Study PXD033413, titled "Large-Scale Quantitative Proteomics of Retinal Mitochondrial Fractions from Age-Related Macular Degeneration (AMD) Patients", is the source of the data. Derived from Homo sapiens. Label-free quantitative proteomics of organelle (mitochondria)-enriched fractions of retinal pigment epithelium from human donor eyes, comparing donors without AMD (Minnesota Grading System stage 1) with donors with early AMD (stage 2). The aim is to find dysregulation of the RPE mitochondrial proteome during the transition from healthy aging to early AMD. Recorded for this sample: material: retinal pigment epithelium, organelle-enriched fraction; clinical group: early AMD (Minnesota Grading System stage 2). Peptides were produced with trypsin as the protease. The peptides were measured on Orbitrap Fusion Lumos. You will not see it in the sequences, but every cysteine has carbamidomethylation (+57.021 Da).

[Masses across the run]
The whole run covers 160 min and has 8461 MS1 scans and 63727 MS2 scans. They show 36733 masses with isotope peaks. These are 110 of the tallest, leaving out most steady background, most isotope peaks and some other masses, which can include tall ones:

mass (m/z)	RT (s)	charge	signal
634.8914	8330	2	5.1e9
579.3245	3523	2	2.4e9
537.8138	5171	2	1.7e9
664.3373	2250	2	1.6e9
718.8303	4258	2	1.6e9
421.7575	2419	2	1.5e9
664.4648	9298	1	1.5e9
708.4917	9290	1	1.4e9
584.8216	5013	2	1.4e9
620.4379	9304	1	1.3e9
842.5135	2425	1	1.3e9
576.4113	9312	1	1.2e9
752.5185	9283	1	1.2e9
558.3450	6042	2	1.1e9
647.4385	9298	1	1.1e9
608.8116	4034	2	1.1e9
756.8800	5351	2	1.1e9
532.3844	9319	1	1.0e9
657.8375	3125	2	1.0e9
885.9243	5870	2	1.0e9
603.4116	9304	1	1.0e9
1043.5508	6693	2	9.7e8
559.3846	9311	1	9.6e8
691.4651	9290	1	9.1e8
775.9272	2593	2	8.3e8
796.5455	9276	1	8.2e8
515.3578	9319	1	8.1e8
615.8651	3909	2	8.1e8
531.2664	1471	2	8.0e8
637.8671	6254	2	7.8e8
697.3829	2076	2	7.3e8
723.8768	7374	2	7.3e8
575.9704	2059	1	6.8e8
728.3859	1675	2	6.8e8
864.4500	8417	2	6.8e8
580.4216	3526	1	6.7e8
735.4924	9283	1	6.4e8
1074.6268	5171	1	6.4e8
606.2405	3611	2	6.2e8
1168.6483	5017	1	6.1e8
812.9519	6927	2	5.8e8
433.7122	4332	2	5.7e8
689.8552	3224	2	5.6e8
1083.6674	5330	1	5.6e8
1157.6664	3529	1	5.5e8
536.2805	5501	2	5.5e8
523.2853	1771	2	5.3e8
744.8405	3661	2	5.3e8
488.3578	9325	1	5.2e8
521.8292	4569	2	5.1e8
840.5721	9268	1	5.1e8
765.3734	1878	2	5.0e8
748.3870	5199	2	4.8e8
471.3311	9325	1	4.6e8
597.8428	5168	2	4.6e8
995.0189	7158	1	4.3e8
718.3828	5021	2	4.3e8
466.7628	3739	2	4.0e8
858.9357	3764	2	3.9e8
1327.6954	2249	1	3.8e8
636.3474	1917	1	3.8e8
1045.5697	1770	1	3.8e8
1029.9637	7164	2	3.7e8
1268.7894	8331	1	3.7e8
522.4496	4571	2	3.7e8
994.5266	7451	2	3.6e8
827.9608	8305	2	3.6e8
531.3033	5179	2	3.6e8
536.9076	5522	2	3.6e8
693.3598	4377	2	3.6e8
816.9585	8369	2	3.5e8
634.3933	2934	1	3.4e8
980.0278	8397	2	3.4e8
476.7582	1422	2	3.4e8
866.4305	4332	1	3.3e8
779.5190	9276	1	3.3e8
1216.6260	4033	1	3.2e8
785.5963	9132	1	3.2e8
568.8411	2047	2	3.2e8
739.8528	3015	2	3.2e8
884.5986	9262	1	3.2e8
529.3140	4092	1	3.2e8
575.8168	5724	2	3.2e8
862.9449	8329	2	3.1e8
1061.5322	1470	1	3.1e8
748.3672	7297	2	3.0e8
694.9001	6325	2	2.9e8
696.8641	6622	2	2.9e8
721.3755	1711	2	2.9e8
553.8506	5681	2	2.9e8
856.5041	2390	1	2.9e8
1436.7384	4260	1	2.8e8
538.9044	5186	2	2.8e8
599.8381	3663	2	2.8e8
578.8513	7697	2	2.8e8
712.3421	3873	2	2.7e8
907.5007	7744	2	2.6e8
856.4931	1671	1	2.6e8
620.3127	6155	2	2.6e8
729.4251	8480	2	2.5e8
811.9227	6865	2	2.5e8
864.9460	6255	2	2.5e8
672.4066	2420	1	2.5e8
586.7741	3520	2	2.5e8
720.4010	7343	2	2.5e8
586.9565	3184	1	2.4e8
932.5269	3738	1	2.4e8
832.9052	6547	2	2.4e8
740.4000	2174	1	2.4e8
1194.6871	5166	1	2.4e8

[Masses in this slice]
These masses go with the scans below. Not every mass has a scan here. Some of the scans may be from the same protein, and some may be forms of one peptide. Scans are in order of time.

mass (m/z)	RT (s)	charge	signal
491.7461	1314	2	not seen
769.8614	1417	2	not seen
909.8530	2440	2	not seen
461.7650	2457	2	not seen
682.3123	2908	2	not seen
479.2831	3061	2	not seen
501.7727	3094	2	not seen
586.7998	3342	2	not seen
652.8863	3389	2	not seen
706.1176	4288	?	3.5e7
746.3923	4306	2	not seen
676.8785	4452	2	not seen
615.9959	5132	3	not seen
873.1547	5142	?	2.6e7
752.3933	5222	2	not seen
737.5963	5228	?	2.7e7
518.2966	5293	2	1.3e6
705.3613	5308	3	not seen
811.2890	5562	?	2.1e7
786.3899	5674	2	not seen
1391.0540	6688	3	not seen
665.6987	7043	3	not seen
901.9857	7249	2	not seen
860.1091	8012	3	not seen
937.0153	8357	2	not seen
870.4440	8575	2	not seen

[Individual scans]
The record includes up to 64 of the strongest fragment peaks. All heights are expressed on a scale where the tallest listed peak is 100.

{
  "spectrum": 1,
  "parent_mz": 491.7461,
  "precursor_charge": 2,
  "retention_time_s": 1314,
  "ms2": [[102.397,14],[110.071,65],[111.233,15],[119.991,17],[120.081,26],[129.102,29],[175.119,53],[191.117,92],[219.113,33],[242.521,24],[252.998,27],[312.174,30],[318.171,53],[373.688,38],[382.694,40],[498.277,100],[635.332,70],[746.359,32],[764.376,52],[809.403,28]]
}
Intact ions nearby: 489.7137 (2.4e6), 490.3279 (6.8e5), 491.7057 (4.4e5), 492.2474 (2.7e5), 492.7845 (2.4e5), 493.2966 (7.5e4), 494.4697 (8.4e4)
Identified fragments:
ion	m/z
imm(H)	110.07
imm(F)	120.08
y1	175.12
a2	191.12
b2	219.11
y2	312.17
y5 2+	318.17
y6-H2O 2+	373.69
y6 2+	382.69
y4	498.28
y5	635.33
y6-H2O	746.36
y6	764.38
Peptide call: AFEHSVHR
Conf.: very high
Also possible: -
From: 5'-nucleotidase (NT5E, P21589)

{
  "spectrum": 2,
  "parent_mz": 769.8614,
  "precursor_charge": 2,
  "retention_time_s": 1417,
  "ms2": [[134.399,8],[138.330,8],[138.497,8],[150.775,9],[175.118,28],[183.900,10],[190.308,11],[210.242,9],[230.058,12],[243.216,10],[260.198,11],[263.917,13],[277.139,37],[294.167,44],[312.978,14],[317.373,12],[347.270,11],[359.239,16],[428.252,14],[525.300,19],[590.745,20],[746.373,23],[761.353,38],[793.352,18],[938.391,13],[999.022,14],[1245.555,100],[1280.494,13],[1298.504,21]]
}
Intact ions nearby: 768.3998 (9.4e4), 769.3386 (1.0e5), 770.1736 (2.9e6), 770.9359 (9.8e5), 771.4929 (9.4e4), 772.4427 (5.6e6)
Identified fragments:
ion	m/z
y1	175.12
b2-NH3	277.14
b2	294.17
y3	359.24
b10 2+	590.75
y6	746.37
p-NH3 2+	761.35
b7	793.35
y11	1245.56
Peptide call: HRPSEADEEELAR
Conf.: high
Also possible: -
From: AP-3 complex subunit delta-1 (AP3D1, O14617)

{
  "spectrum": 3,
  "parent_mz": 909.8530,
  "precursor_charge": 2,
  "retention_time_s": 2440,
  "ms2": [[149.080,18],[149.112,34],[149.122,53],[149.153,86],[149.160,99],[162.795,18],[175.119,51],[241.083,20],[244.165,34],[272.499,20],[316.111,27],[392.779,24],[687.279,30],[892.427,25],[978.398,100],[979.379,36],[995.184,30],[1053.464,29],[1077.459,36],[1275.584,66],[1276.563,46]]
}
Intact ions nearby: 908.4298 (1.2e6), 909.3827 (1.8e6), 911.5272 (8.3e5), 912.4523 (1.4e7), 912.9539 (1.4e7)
Identified fragments: -
Peptide call: none found

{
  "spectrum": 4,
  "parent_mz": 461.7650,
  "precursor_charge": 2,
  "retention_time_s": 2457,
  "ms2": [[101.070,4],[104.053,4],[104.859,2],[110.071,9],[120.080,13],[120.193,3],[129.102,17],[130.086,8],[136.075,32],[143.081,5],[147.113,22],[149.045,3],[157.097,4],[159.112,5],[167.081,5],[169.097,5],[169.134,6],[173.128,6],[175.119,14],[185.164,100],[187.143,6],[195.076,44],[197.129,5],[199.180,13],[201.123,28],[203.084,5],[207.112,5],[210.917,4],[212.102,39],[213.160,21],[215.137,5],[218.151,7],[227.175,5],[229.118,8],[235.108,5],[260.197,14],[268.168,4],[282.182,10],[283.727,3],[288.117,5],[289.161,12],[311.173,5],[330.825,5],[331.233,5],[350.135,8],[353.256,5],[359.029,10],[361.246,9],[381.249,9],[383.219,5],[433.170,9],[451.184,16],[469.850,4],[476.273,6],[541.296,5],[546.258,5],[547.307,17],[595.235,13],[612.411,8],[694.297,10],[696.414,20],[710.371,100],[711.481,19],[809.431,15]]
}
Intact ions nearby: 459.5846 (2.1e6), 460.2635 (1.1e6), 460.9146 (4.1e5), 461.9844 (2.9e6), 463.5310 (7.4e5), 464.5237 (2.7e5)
Identified fragments:
ion	m/z
y1-H2O	129.10
y1-NH3	130.09
imm(Y)	136.08
y1	147.11
a2	185.16
int TI-CO	187.14
int TI-H2O	197.13
int YA-CO	207.11
b2	213.16
int TI	215.14
int YA	235.11
y2	260.20
int ADT	288.12
int YAD	350.14
y3	361.25
int YADT	451.18
y4	476.27
y5	547.31
y6	710.37
y7	809.43
Peptide call: LVYADTIK
Conf.: very high
Also possible: -
From: Acyl-coenzyme A thioesterase 11 (ACOT11, Q8WXI4)

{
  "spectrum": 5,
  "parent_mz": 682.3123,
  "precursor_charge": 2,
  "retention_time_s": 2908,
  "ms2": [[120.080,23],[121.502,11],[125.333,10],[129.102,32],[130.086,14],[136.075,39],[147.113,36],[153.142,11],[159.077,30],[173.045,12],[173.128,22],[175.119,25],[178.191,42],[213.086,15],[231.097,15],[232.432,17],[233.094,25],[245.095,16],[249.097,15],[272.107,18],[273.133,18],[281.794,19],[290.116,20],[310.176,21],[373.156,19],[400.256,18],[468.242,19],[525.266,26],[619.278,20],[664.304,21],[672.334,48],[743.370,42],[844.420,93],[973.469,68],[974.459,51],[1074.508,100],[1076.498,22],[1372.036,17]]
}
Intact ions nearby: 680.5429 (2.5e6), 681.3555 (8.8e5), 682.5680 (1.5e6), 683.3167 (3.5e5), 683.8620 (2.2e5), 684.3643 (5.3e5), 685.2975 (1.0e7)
Identified fragments:
ion	m/z
imm(F)	120.08
y1-H2O	129.10
y1-NH3	130.09
imm(Y)	136.08
y1	147.11
b2	159.08
int TE-H2O	213.09
int TE	231.10
int MT	233.09
b3-H2O	272.11
b3	290.12
y2	310.18
b4-H2O	373.16
y4	468.24
y5	525.27
y6	672.33
y7	743.37
y8	844.42
y9	973.47
y10	1074.51
Peptide call: TGMTETAFGSAYK
Conf.: very high
Also possible: -
From: Myosin-10 (MYH10, P35580)

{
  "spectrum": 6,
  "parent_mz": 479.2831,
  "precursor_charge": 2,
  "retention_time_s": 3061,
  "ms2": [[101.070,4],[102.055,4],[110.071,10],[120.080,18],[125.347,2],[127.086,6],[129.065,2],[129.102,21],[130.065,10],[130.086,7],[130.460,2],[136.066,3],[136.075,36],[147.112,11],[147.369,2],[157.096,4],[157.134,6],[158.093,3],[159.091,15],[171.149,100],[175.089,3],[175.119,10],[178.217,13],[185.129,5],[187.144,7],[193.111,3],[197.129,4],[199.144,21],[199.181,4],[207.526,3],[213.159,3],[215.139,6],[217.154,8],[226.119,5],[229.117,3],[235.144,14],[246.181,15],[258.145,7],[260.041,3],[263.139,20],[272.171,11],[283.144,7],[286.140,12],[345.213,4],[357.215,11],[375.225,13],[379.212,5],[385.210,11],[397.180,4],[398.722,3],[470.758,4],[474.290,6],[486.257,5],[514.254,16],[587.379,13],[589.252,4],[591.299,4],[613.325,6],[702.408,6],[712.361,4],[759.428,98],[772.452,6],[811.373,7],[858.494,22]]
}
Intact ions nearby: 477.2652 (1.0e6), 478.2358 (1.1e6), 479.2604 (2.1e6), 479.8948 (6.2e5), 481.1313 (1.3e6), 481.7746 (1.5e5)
Identified fragments:
ion	m/z
imm(E)	102.06
y1-H2O	129.10
y1-NH3	130.09
y1	147.11
int VG	157.10
a2	171.15
b2	199.14
int LV	213.16
int DL	229.12
y2	246.18
int GDL	286.14
y3-H2O	357.22
y3	375.23
int VGDL	385.21
y4	474.29
y5	587.38
y6	702.41
y7	759.43
y8	858.49
Peptide call: VVGDLVEVK
Conf.: moderate
Also possible: VVGDIVEVK - very low
The sequence fits with Ile and with Leu.
From: Sodium/potassium-transporting ATPase subunit alpha-1 (ATP1A1, P05023) (or a close relative)

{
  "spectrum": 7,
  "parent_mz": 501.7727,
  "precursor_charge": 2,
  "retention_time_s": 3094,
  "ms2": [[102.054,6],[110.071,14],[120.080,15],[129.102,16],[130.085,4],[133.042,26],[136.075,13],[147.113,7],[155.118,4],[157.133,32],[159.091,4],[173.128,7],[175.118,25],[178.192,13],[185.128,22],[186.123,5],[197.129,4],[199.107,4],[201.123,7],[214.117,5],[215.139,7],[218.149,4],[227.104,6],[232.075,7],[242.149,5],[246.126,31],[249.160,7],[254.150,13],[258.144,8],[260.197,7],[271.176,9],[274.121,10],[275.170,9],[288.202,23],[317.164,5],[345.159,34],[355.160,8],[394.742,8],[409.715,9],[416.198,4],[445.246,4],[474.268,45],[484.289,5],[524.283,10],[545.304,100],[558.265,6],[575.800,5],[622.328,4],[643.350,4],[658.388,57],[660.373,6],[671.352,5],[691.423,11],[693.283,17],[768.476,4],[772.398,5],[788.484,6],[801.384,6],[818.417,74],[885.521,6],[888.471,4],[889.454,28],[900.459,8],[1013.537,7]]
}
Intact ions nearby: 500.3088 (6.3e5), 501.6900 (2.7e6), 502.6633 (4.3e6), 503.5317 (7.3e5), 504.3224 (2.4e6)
Identified fragments:
ion	m/z
imm(E)	102.05
imm(C(cam))	133.04
a2	157.13
y1	175.12
b2	185.13
int AC	232.08
int LAG	242.15
int CL-CO	246.13
y2-NH3	271.18
int CL	274.12
y2	288.20
a3	317.16
b3	345.16
y7 2+	409.72
int ACLA	416.20
y4	474.27
y5	545.30
y6	658.39
y7-NH3	801.38
y7	818.42
y8	889.45
Peptide call: LACLAGELR
Conf.: very high
Also possible: -
From: CD320 antigen (CD320, Q9NPF0)

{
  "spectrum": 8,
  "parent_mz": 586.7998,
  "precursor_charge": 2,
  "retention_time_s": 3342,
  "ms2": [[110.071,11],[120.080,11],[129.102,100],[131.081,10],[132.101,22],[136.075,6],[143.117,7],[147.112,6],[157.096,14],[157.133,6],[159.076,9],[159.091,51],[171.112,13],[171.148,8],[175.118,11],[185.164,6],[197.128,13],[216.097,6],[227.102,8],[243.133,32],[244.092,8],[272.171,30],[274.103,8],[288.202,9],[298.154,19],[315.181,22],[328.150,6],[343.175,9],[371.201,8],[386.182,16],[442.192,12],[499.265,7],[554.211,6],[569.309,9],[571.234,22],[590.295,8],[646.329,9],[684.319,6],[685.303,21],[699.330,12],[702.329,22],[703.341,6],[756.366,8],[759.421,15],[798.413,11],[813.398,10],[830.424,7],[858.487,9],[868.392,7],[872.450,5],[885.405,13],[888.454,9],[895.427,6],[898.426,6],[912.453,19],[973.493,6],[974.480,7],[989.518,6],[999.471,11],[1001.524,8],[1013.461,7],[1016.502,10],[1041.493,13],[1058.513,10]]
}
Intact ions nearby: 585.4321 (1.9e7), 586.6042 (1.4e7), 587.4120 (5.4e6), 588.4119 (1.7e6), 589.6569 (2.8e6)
Identified fragments:
ion	m/z
a2	129.10
y1	132.10
b2	157.10
imm(W)	159.09
int TN	216.10
int PE	227.10
y2-H2O	243.13
int NE	244.09
a3	315.18
int PET	328.15
b3	343.18
int PETN	442.19
int PETNE	571.23
y6-H2O	684.32
y6-NH3	685.30
y6	702.33
b7	798.41
y7-NH3	813.40
y7	830.42
b8-NH3	895.43
b8	912.45
y8-NH3	999.47
y8	1016.50
b9	1041.49
Peptide call: GVWKPETNEI
Conf.: very high
Also possible: -
From: Trimeric intracellular cation channel type A (TMEM38A, Q9H6F2)

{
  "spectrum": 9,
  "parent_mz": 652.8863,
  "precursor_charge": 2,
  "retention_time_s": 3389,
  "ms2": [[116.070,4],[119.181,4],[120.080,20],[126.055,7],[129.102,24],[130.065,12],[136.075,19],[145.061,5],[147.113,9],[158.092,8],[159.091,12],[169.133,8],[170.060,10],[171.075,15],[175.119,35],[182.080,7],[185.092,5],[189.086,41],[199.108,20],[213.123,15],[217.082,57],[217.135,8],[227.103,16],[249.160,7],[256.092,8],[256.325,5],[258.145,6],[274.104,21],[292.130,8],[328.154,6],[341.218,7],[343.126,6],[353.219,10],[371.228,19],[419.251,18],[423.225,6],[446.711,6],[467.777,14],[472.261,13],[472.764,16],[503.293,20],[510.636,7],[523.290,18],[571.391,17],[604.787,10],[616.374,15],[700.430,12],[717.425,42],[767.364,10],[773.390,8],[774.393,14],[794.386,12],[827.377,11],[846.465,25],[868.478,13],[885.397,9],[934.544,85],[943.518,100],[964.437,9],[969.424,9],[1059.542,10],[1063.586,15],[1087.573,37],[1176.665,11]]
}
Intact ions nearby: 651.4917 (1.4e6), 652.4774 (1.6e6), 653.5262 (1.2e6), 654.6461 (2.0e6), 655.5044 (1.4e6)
Identified fragments:
ion	m/z
y1-NH3	158.09
y1	175.12
b3-H2O	353.22
b3	371.23
y7 2+	419.25
y8 2+	467.78
y9-H2O 2+	523.29
y5	571.39
y6	700.43
b7-H2O	773.39
y8	934.54
y9	1063.59
y10	1176.67
Peptide call: KLEPHEGLLLR
Conf.: very high
Also possible: -
From: Amino acid transporter heavy chain SLC3A2 (SLC3A2, P08195)

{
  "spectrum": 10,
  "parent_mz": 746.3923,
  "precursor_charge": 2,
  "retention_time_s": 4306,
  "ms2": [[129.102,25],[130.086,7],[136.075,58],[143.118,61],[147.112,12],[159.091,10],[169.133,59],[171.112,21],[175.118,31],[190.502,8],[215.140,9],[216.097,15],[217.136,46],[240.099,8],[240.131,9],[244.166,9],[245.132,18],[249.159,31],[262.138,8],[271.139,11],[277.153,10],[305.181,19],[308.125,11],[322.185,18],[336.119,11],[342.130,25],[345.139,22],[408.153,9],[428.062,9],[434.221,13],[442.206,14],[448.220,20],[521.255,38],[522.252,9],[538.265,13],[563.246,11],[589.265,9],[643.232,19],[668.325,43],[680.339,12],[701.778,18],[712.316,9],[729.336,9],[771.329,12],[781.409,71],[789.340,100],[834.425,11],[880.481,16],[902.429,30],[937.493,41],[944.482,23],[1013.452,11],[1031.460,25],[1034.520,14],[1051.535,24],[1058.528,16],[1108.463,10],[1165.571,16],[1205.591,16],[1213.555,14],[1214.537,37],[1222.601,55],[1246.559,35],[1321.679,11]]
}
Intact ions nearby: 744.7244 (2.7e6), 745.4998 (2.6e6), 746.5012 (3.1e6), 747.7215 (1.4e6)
Identified fragments:
ion	m/z
y1-H2O	129.10
y1-NH3	130.09
a2	143.12
y1	147.11
b2	171.11
int VGN	271.14
y3	305.18
y4	434.22
y5	521.26
b6-NH3	538.27
y6	668.33
y7	781.41
y8	880.48
y9	937.49
y10-NH3	1034.52
y10	1051.54
y11	1165.57
y12-NH3	1205.59
y12	1222.60
y13	1321.68
Peptide call: GIVGNNGVLFSESAK
Conf.: very high
Also possible: -
From: Methylcrotonoyl-CoA carboxylase beta chain, mitochondrial (MCCC2, Q9HCC0)

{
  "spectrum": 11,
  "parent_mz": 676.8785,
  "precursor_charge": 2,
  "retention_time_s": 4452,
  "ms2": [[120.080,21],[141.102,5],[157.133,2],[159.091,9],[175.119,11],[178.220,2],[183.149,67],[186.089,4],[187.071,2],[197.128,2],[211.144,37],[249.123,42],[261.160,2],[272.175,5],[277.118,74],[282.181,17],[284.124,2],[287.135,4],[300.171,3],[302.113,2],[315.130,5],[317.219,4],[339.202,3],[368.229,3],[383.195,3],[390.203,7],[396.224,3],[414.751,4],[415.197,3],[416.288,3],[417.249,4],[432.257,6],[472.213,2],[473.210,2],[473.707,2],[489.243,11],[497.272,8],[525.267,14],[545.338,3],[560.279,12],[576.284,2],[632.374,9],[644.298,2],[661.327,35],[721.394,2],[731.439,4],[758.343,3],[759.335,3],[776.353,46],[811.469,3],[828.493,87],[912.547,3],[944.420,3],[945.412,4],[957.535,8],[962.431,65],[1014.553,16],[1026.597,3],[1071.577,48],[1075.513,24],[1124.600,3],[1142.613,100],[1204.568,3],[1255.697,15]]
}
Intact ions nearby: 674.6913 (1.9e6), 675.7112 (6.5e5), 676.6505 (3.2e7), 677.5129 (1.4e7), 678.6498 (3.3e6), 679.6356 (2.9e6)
Identified fragments:
ion	m/z
y1	175.12
a2	183.15
int AGG	186.09
int GE	187.07
int PV	197.13
b2	211.14
b3	282.18
int GEP	284.12
int AGGE	315.13
b4	339.20
a5	368.23
int GEPV	383.20
b5	396.22
y8 2+	414.75
y4	432.26
a6	497.27
b6	525.27
y5	545.34
y6	632.37
b8	721.39
y7	731.44
y8-NH3	811.47
y8	828.49
y9	957.54
y10	1014.55
y11	1071.58
y12-H2O	1124.60
y12	1142.61
y13	1255.70
Peptide call: PLAGGEPVSLGSLR
Conf.: very high
Also possible: -
From: Glutathione peroxidase 1 (GPX1, P07203)

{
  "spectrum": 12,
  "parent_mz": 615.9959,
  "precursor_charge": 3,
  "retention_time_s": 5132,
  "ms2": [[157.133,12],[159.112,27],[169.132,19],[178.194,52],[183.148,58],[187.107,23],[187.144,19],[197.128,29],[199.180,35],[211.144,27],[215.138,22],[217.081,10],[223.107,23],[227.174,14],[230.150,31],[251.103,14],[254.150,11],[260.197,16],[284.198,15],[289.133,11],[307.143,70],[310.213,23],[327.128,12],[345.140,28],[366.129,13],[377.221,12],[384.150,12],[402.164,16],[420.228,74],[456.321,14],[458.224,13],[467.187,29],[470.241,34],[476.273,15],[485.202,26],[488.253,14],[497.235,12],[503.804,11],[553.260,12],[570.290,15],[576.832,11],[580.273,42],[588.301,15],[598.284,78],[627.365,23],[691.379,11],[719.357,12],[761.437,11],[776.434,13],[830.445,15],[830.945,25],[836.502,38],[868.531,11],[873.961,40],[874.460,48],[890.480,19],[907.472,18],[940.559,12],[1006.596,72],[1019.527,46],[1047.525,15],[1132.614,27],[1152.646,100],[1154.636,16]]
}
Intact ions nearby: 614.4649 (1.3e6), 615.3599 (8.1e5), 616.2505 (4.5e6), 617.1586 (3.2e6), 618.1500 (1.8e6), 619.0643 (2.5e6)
Identified fragments:
ion	m/z
a2	159.11
b2	187.11
y3	377.22
b9 2+	497.24
y10 2+	576.83
y5	627.37
y14 2+	830.45
y14 2+ isotope	830.95
y7-NH3	836.50
y15 2+	873.96
y15 2+ isotope	874.46
y8	940.56
y10	1152.65
Peptide call: VSYDTKPDSLLHLMVK
Conf.: high
Also possible: -
From: Transient receptor potential cation channel subfamily M member 1 (TRPM1, Q7Z4N2)

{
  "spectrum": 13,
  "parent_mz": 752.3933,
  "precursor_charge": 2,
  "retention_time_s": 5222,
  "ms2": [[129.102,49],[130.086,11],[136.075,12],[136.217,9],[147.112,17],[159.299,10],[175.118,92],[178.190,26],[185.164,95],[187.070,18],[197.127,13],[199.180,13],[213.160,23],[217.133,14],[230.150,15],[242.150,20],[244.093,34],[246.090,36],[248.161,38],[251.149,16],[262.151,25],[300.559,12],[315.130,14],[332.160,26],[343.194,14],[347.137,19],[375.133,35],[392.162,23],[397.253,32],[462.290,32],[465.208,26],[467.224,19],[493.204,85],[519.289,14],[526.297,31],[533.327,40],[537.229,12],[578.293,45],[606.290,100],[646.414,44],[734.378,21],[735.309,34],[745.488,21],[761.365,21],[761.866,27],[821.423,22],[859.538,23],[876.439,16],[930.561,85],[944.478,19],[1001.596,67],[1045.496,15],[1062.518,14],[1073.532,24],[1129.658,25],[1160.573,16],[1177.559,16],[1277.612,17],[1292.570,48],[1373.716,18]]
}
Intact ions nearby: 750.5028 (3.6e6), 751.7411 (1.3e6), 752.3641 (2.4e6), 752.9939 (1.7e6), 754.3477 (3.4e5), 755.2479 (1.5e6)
Identified fragments:
ion	m/z
y1-H2O	129.10
y1-NH3	130.09
y1	147.11
y2-H2O	230.15
int GGE	244.09
b3	246.09
y2	248.16
int GEQ	315.13
a4	347.14
b4	375.13
y4	462.29
y5	533.33
y6	646.41
y7	745.49
y8	859.54
y9	930.56
y10	1001.60
y11	1129.66
Peptide call: MGGEQAANVLATITK
Conf.: very high
Also possible: -
From: Methylcrotonoyl-CoA carboxylase beta chain, mitochondrial (MCCC2, Q9HCC0)

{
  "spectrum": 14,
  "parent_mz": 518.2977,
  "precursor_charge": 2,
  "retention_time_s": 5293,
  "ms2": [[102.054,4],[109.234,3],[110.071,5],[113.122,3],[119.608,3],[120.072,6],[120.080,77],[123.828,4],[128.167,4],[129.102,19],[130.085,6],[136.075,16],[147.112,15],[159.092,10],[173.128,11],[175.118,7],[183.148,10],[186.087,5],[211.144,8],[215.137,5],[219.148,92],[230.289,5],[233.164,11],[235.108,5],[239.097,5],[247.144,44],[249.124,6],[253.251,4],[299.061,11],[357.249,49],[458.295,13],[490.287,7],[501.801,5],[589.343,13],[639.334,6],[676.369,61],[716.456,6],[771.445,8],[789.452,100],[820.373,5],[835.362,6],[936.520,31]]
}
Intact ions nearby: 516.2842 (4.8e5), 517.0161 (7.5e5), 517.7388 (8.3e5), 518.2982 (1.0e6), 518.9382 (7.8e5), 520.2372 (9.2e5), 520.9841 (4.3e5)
Identified fragments:
ion	m/z
imm(F)	120.08
y1-H2O	129.10
y1-NH3	130.09
y1	147.11
int PL-CO	183.15
int PL	211.14
a2	219.15
b2	247.14
y3	357.25
y4	458.30
y6	676.37
y7-H2O	771.45
y7	789.45
y8	936.52
Peptide call: VFLSMTPLK
Conf.: very high
Also possible: -
From: Sideroflexin-4 (SFXN4, Q6P4A7)

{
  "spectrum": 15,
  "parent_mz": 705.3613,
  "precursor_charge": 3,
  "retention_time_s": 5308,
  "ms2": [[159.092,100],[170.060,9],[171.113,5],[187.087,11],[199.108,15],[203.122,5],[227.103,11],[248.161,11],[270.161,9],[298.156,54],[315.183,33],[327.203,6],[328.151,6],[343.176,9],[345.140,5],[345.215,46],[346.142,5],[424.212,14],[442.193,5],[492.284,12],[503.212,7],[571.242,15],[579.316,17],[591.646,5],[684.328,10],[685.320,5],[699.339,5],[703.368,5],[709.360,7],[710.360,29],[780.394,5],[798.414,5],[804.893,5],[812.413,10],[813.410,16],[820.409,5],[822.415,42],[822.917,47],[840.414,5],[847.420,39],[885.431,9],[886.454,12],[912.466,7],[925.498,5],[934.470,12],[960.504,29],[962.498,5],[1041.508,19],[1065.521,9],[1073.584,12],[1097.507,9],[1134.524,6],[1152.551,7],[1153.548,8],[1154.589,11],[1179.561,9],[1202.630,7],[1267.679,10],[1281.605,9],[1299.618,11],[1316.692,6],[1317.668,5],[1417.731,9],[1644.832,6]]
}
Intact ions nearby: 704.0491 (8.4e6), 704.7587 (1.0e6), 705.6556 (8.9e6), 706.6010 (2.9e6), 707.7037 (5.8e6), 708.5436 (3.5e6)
Relative to scan 8, this peptide measures about 941.48 Da heavier. The peaks in common include scan 8's b3, b7, b8 and b9. Moved by the same mass: that scan's y1 to 1073.58 (y9 here).
Identified fragments:
ion	m/z
imm(W)	159.09
int PT-CO	171.11
int PT	199.11
int PE	227.10
y2	248.16
a3	315.18
y3-H2O	327.20
int PET	328.15
b3	343.18
int ETN	345.14
y3	345.22
y7 2+	424.21
int PETN	442.19
y4	492.28
int HMSF	503.21
int PETNE	571.24
y5	579.32
int PETNEI	684.33
y12 2+	709.36
y6	710.36
b7-H2O	780.39
b7	798.41
y14-H2O 2+	813.41
y14 2+	822.42
y14 2+ isotope	822.92
y7	847.42
b15 2+	885.43
y15 2+	886.45
b8	912.47
y8	960.50
b9	1041.51
y9	1073.58
b10	1154.59
y10	1202.63
b11	1267.68
y11-NH3	1299.62
y11	1316.69
y12	1417.73
Peptide call: GVWKPETNEILHMSFPTK
Conf.: very high
Also possible: -
From: Trimeric intracellular cation channel type A (TMEM38A, Q9H6F2)

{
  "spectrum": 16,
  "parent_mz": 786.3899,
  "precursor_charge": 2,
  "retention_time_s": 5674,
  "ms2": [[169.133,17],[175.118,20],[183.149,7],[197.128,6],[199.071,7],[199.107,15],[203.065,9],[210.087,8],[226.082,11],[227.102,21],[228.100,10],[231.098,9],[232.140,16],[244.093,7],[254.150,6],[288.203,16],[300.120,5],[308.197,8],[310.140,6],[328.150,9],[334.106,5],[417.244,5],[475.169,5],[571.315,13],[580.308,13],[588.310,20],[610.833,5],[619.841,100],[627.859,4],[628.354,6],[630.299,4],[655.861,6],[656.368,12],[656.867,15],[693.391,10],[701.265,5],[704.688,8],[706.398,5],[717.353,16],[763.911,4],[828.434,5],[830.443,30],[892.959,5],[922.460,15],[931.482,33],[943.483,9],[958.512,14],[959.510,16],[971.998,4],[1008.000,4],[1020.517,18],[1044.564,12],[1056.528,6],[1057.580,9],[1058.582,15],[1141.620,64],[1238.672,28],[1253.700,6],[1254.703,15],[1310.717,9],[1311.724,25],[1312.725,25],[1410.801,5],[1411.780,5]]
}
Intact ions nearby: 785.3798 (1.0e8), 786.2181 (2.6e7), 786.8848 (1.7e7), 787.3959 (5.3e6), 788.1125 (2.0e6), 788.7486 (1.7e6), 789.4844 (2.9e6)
Identified fragments:
ion	m/z
y1	175.12
b2	203.07
int QD	244.09
int PPL	308.20
b3	334.11
y10 2+	571.32
y5	588.31
y11-H2O 2+	610.83
y11 2+	619.84
y6	717.35
y7	830.44
y8	931.48
y9	1044.56
y10	1141.62
y11	1238.67
Peptide call: SDMPPLTLEGIQDR
Conf.: very high
Also possible: -
From: Acyl carrier protein, mitochondrial (NDUFAB1, O14561)

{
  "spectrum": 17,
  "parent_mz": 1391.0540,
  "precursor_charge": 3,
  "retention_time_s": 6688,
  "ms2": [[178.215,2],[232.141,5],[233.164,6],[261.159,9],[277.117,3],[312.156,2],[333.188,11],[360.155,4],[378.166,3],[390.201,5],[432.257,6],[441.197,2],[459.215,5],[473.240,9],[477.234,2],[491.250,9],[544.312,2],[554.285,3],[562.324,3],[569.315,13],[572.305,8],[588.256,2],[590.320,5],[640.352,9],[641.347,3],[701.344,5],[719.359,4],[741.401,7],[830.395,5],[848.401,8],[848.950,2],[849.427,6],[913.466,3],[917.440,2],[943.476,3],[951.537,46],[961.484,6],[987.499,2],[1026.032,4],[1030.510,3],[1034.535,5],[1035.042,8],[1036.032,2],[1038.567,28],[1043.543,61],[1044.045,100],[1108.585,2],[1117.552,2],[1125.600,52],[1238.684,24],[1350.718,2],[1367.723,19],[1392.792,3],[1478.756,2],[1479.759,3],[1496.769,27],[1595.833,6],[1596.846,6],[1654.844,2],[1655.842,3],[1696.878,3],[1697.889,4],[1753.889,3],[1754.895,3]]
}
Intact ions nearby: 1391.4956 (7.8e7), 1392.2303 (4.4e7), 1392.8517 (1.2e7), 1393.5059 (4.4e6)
Identified fragments: -
Peptide call: unidentified

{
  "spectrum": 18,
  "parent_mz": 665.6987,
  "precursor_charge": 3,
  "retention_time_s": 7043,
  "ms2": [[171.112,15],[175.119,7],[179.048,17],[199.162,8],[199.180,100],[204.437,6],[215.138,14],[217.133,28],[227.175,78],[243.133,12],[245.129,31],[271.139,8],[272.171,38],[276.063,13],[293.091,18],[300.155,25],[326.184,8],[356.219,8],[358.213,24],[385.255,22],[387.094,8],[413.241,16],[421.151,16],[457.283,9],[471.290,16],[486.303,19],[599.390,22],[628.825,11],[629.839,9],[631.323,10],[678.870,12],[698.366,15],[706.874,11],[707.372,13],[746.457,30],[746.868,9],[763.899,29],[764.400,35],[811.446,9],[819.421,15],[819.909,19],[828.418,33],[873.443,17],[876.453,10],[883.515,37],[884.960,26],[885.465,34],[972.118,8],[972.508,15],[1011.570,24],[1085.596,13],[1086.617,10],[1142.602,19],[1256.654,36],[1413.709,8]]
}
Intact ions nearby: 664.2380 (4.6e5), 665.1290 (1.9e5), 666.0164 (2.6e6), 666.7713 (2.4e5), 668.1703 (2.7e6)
Identified fragments:
ion	m/z
y1	175.12
a2	199.18
int LT	215.14
b2	227.18
int IE	243.13
int NGV	271.14
y2	272.17
int LIE	356.22
y3	385.26
y4	486.30
y5	599.39
y10 2+	628.83
y12-NH3 2+	698.37
y12 2+	706.87
y12 2+ isotope	707.37
y6	746.46
y13 2+	763.90
y13 2+ isotope	764.40
y14-NH3 2+	819.91
y14 2+	828.42
y15-NH3 2+	876.45
y7	883.52
y15 2+	884.96
y15 2+ isotope	885.47
y8	1011.57
y9	1142.60
y10	1256.65
Peptide call: LLIENGVNMQHFLTIPR
Conf.: very high
Also possible: -
From: Transient receptor potential cation channel subfamily M member 1 (TRPM1, Q7Z4N2)

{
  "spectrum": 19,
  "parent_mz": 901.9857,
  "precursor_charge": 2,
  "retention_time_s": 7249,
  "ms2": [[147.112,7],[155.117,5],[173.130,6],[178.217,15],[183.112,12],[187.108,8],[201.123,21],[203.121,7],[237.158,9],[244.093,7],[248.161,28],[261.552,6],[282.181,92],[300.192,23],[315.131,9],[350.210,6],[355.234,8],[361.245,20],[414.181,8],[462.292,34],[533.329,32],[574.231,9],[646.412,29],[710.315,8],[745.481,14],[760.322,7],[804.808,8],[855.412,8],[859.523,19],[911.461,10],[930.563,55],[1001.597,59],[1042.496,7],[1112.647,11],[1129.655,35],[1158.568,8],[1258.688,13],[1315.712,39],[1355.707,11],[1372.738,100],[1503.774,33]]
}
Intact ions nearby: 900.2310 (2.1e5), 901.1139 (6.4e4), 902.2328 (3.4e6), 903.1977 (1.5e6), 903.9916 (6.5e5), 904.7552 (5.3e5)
Against scan 13, this peptide measures about 299.18 Da heavier. Shared peaks include that scan's y4, y5, y6, y7, y8, y9, y10 and y11.
Identified fragments:
ion	m/z
y1	147.11
a2	173.13
b2-H2O	183.11
int SV	187.11
b2	201.12
int GGE	244.09
y2	248.16
b3-H2O	282.18
b3	300.19
int GEQ	315.13
y3	361.25
y4	462.29
y5	533.33
y6	646.41
y7	745.48
b9-H2O	855.41
y8	859.52
y9	930.56
y10	1001.60
y11	1129.66
y12	1258.69
y13	1315.71
y14-NH3	1355.71
y14	1372.74
y15	1503.77
Peptide call: ISVMGGEQAANVLATITK
Conf.: very high
Also possible: -
From: Methylcrotonoyl-CoA carboxylase beta chain, mitochondrial (MCCC2, Q9HCC0)

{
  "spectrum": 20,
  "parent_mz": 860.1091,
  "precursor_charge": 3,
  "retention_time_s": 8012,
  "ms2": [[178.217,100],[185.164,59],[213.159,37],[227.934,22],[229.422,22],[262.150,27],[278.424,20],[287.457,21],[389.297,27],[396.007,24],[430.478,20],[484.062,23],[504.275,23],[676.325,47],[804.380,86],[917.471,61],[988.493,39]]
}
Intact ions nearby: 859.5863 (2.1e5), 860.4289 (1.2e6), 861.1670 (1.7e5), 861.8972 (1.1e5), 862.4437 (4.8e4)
Identified fragments:
ion	m/z
a2	185.16
b2	213.16
y2	262.15
y4	504.28
y6	676.33
y7	804.38
y8	917.47
y9	988.49
Peptide call: LVYADTIKDLLANCAIQGDLESR
Conf.: high
Also possible: -
From: Acyl-coenzyme A thioesterase 11 (ACOT11, Q8WXI4)

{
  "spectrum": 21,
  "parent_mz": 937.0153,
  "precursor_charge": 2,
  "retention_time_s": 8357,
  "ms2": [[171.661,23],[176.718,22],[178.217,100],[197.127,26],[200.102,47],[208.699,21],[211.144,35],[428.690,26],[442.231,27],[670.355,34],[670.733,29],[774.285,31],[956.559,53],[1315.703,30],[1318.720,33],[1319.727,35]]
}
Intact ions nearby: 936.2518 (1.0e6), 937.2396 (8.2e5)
Identified fragments:
ion	m/z
b2	200.10
b4	442.23
y9	956.56
y12	1318.72
y12 isotope	1319.73
Peptide call: AQLELFSQPLLVANAMK
Conf.: high
Also possible: -
From: Hyccin 2 (HYCC2, Q8IXS8)

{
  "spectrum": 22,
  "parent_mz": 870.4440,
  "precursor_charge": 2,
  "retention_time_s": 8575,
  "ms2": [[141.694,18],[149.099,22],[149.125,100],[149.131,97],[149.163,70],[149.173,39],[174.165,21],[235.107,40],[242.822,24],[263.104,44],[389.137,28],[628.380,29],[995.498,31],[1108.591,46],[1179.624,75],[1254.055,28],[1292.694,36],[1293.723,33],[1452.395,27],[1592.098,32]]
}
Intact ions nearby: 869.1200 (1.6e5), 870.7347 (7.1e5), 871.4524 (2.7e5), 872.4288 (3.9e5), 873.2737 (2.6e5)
Identified fragments:
ion	m/z
a2	235.11
b2	263.10
y8	995.50
y9	1108.59
y10	1179.62
y11	1292.69
Peptide call: DFGQLALELLDQSYK
Conf.: high
Also possible: -
From: Transient receptor potential cation channel subfamily M member 1 (TRPM1, Q7Z4N2)

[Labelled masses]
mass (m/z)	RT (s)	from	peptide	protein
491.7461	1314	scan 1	AFEHSVHR	NT5E
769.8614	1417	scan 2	HRPSEADEEELAR	AP3D1
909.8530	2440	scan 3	unknown	-
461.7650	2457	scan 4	LVYADTIK	ACOT11
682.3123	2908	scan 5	TGMTETAFGSAYK	MYH10
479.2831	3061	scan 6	VVGDLVEVK (I or L uncertain)	ATP1A1 (or a close relative)
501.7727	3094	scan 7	LACLAGELR	CD320
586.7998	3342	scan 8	GVWKPETNEI	TMEM38A
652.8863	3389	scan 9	KLEPHEGLLLR	SLC3A2
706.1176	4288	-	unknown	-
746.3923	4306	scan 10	GIVGNNGVLFSESAK	MCCC2
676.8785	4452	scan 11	PLAGGEPVSLGSLR	GPX1
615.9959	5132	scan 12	VSYDTKPDSLLHLMVK	TRPM1
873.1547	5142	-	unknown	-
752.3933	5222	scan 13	MGGEQAANVLATITK	MCCC2
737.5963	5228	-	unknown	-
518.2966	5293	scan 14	VFLSMTPLK	SFXN4
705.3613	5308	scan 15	GVWKPETNEILHMSFPTK	TMEM38A
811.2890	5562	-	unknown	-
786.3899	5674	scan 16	SDMPPLTLEGIQDR	NDUFAB1
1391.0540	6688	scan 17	unknown	-
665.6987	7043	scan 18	LLIENGVNMQHFLTIPR	TRPM1
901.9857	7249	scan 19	ISVMGGEQAANVLATITK	MCCC2
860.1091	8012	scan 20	LVYADTIKDLLANCAIQGDLESR	ACOT11
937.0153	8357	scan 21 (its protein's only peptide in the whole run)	AQLELFSQPLLVANAMK	HYCC2 (rests on one peptide)
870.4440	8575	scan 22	DFGQLALELLDQSYK	TRPM1

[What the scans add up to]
- Scans 4 and 20: 2 peptides of Acyl-coenzyme A thioesterase 11 (ACOT11, Q8WXI4). These scans cover residues 185-207 of its 607 residues.
- Scans 8 and 15: 2 peptides of Trimeric intracellular cation channel type A (TMEM38A, Q9H6F2). These scans cover residues 171-188 of its 299 residues.
- Scans 10, 13 and 19: 3 peptides of Methylcrotonoyl-CoA carboxylase beta chain, mitochondrial (MCCC2, Q9HCC0). These scans cover residues 368-382 and 470-487 of its 563 residues.
- Scans 12, 18 and 22: 3 peptides of Transient receptor potential cation channel subfamily M member 1 (TRPM1, Q7Z4N2). These scans cover residues 75-90, 479-495 and 675-689 of its 1603 residues.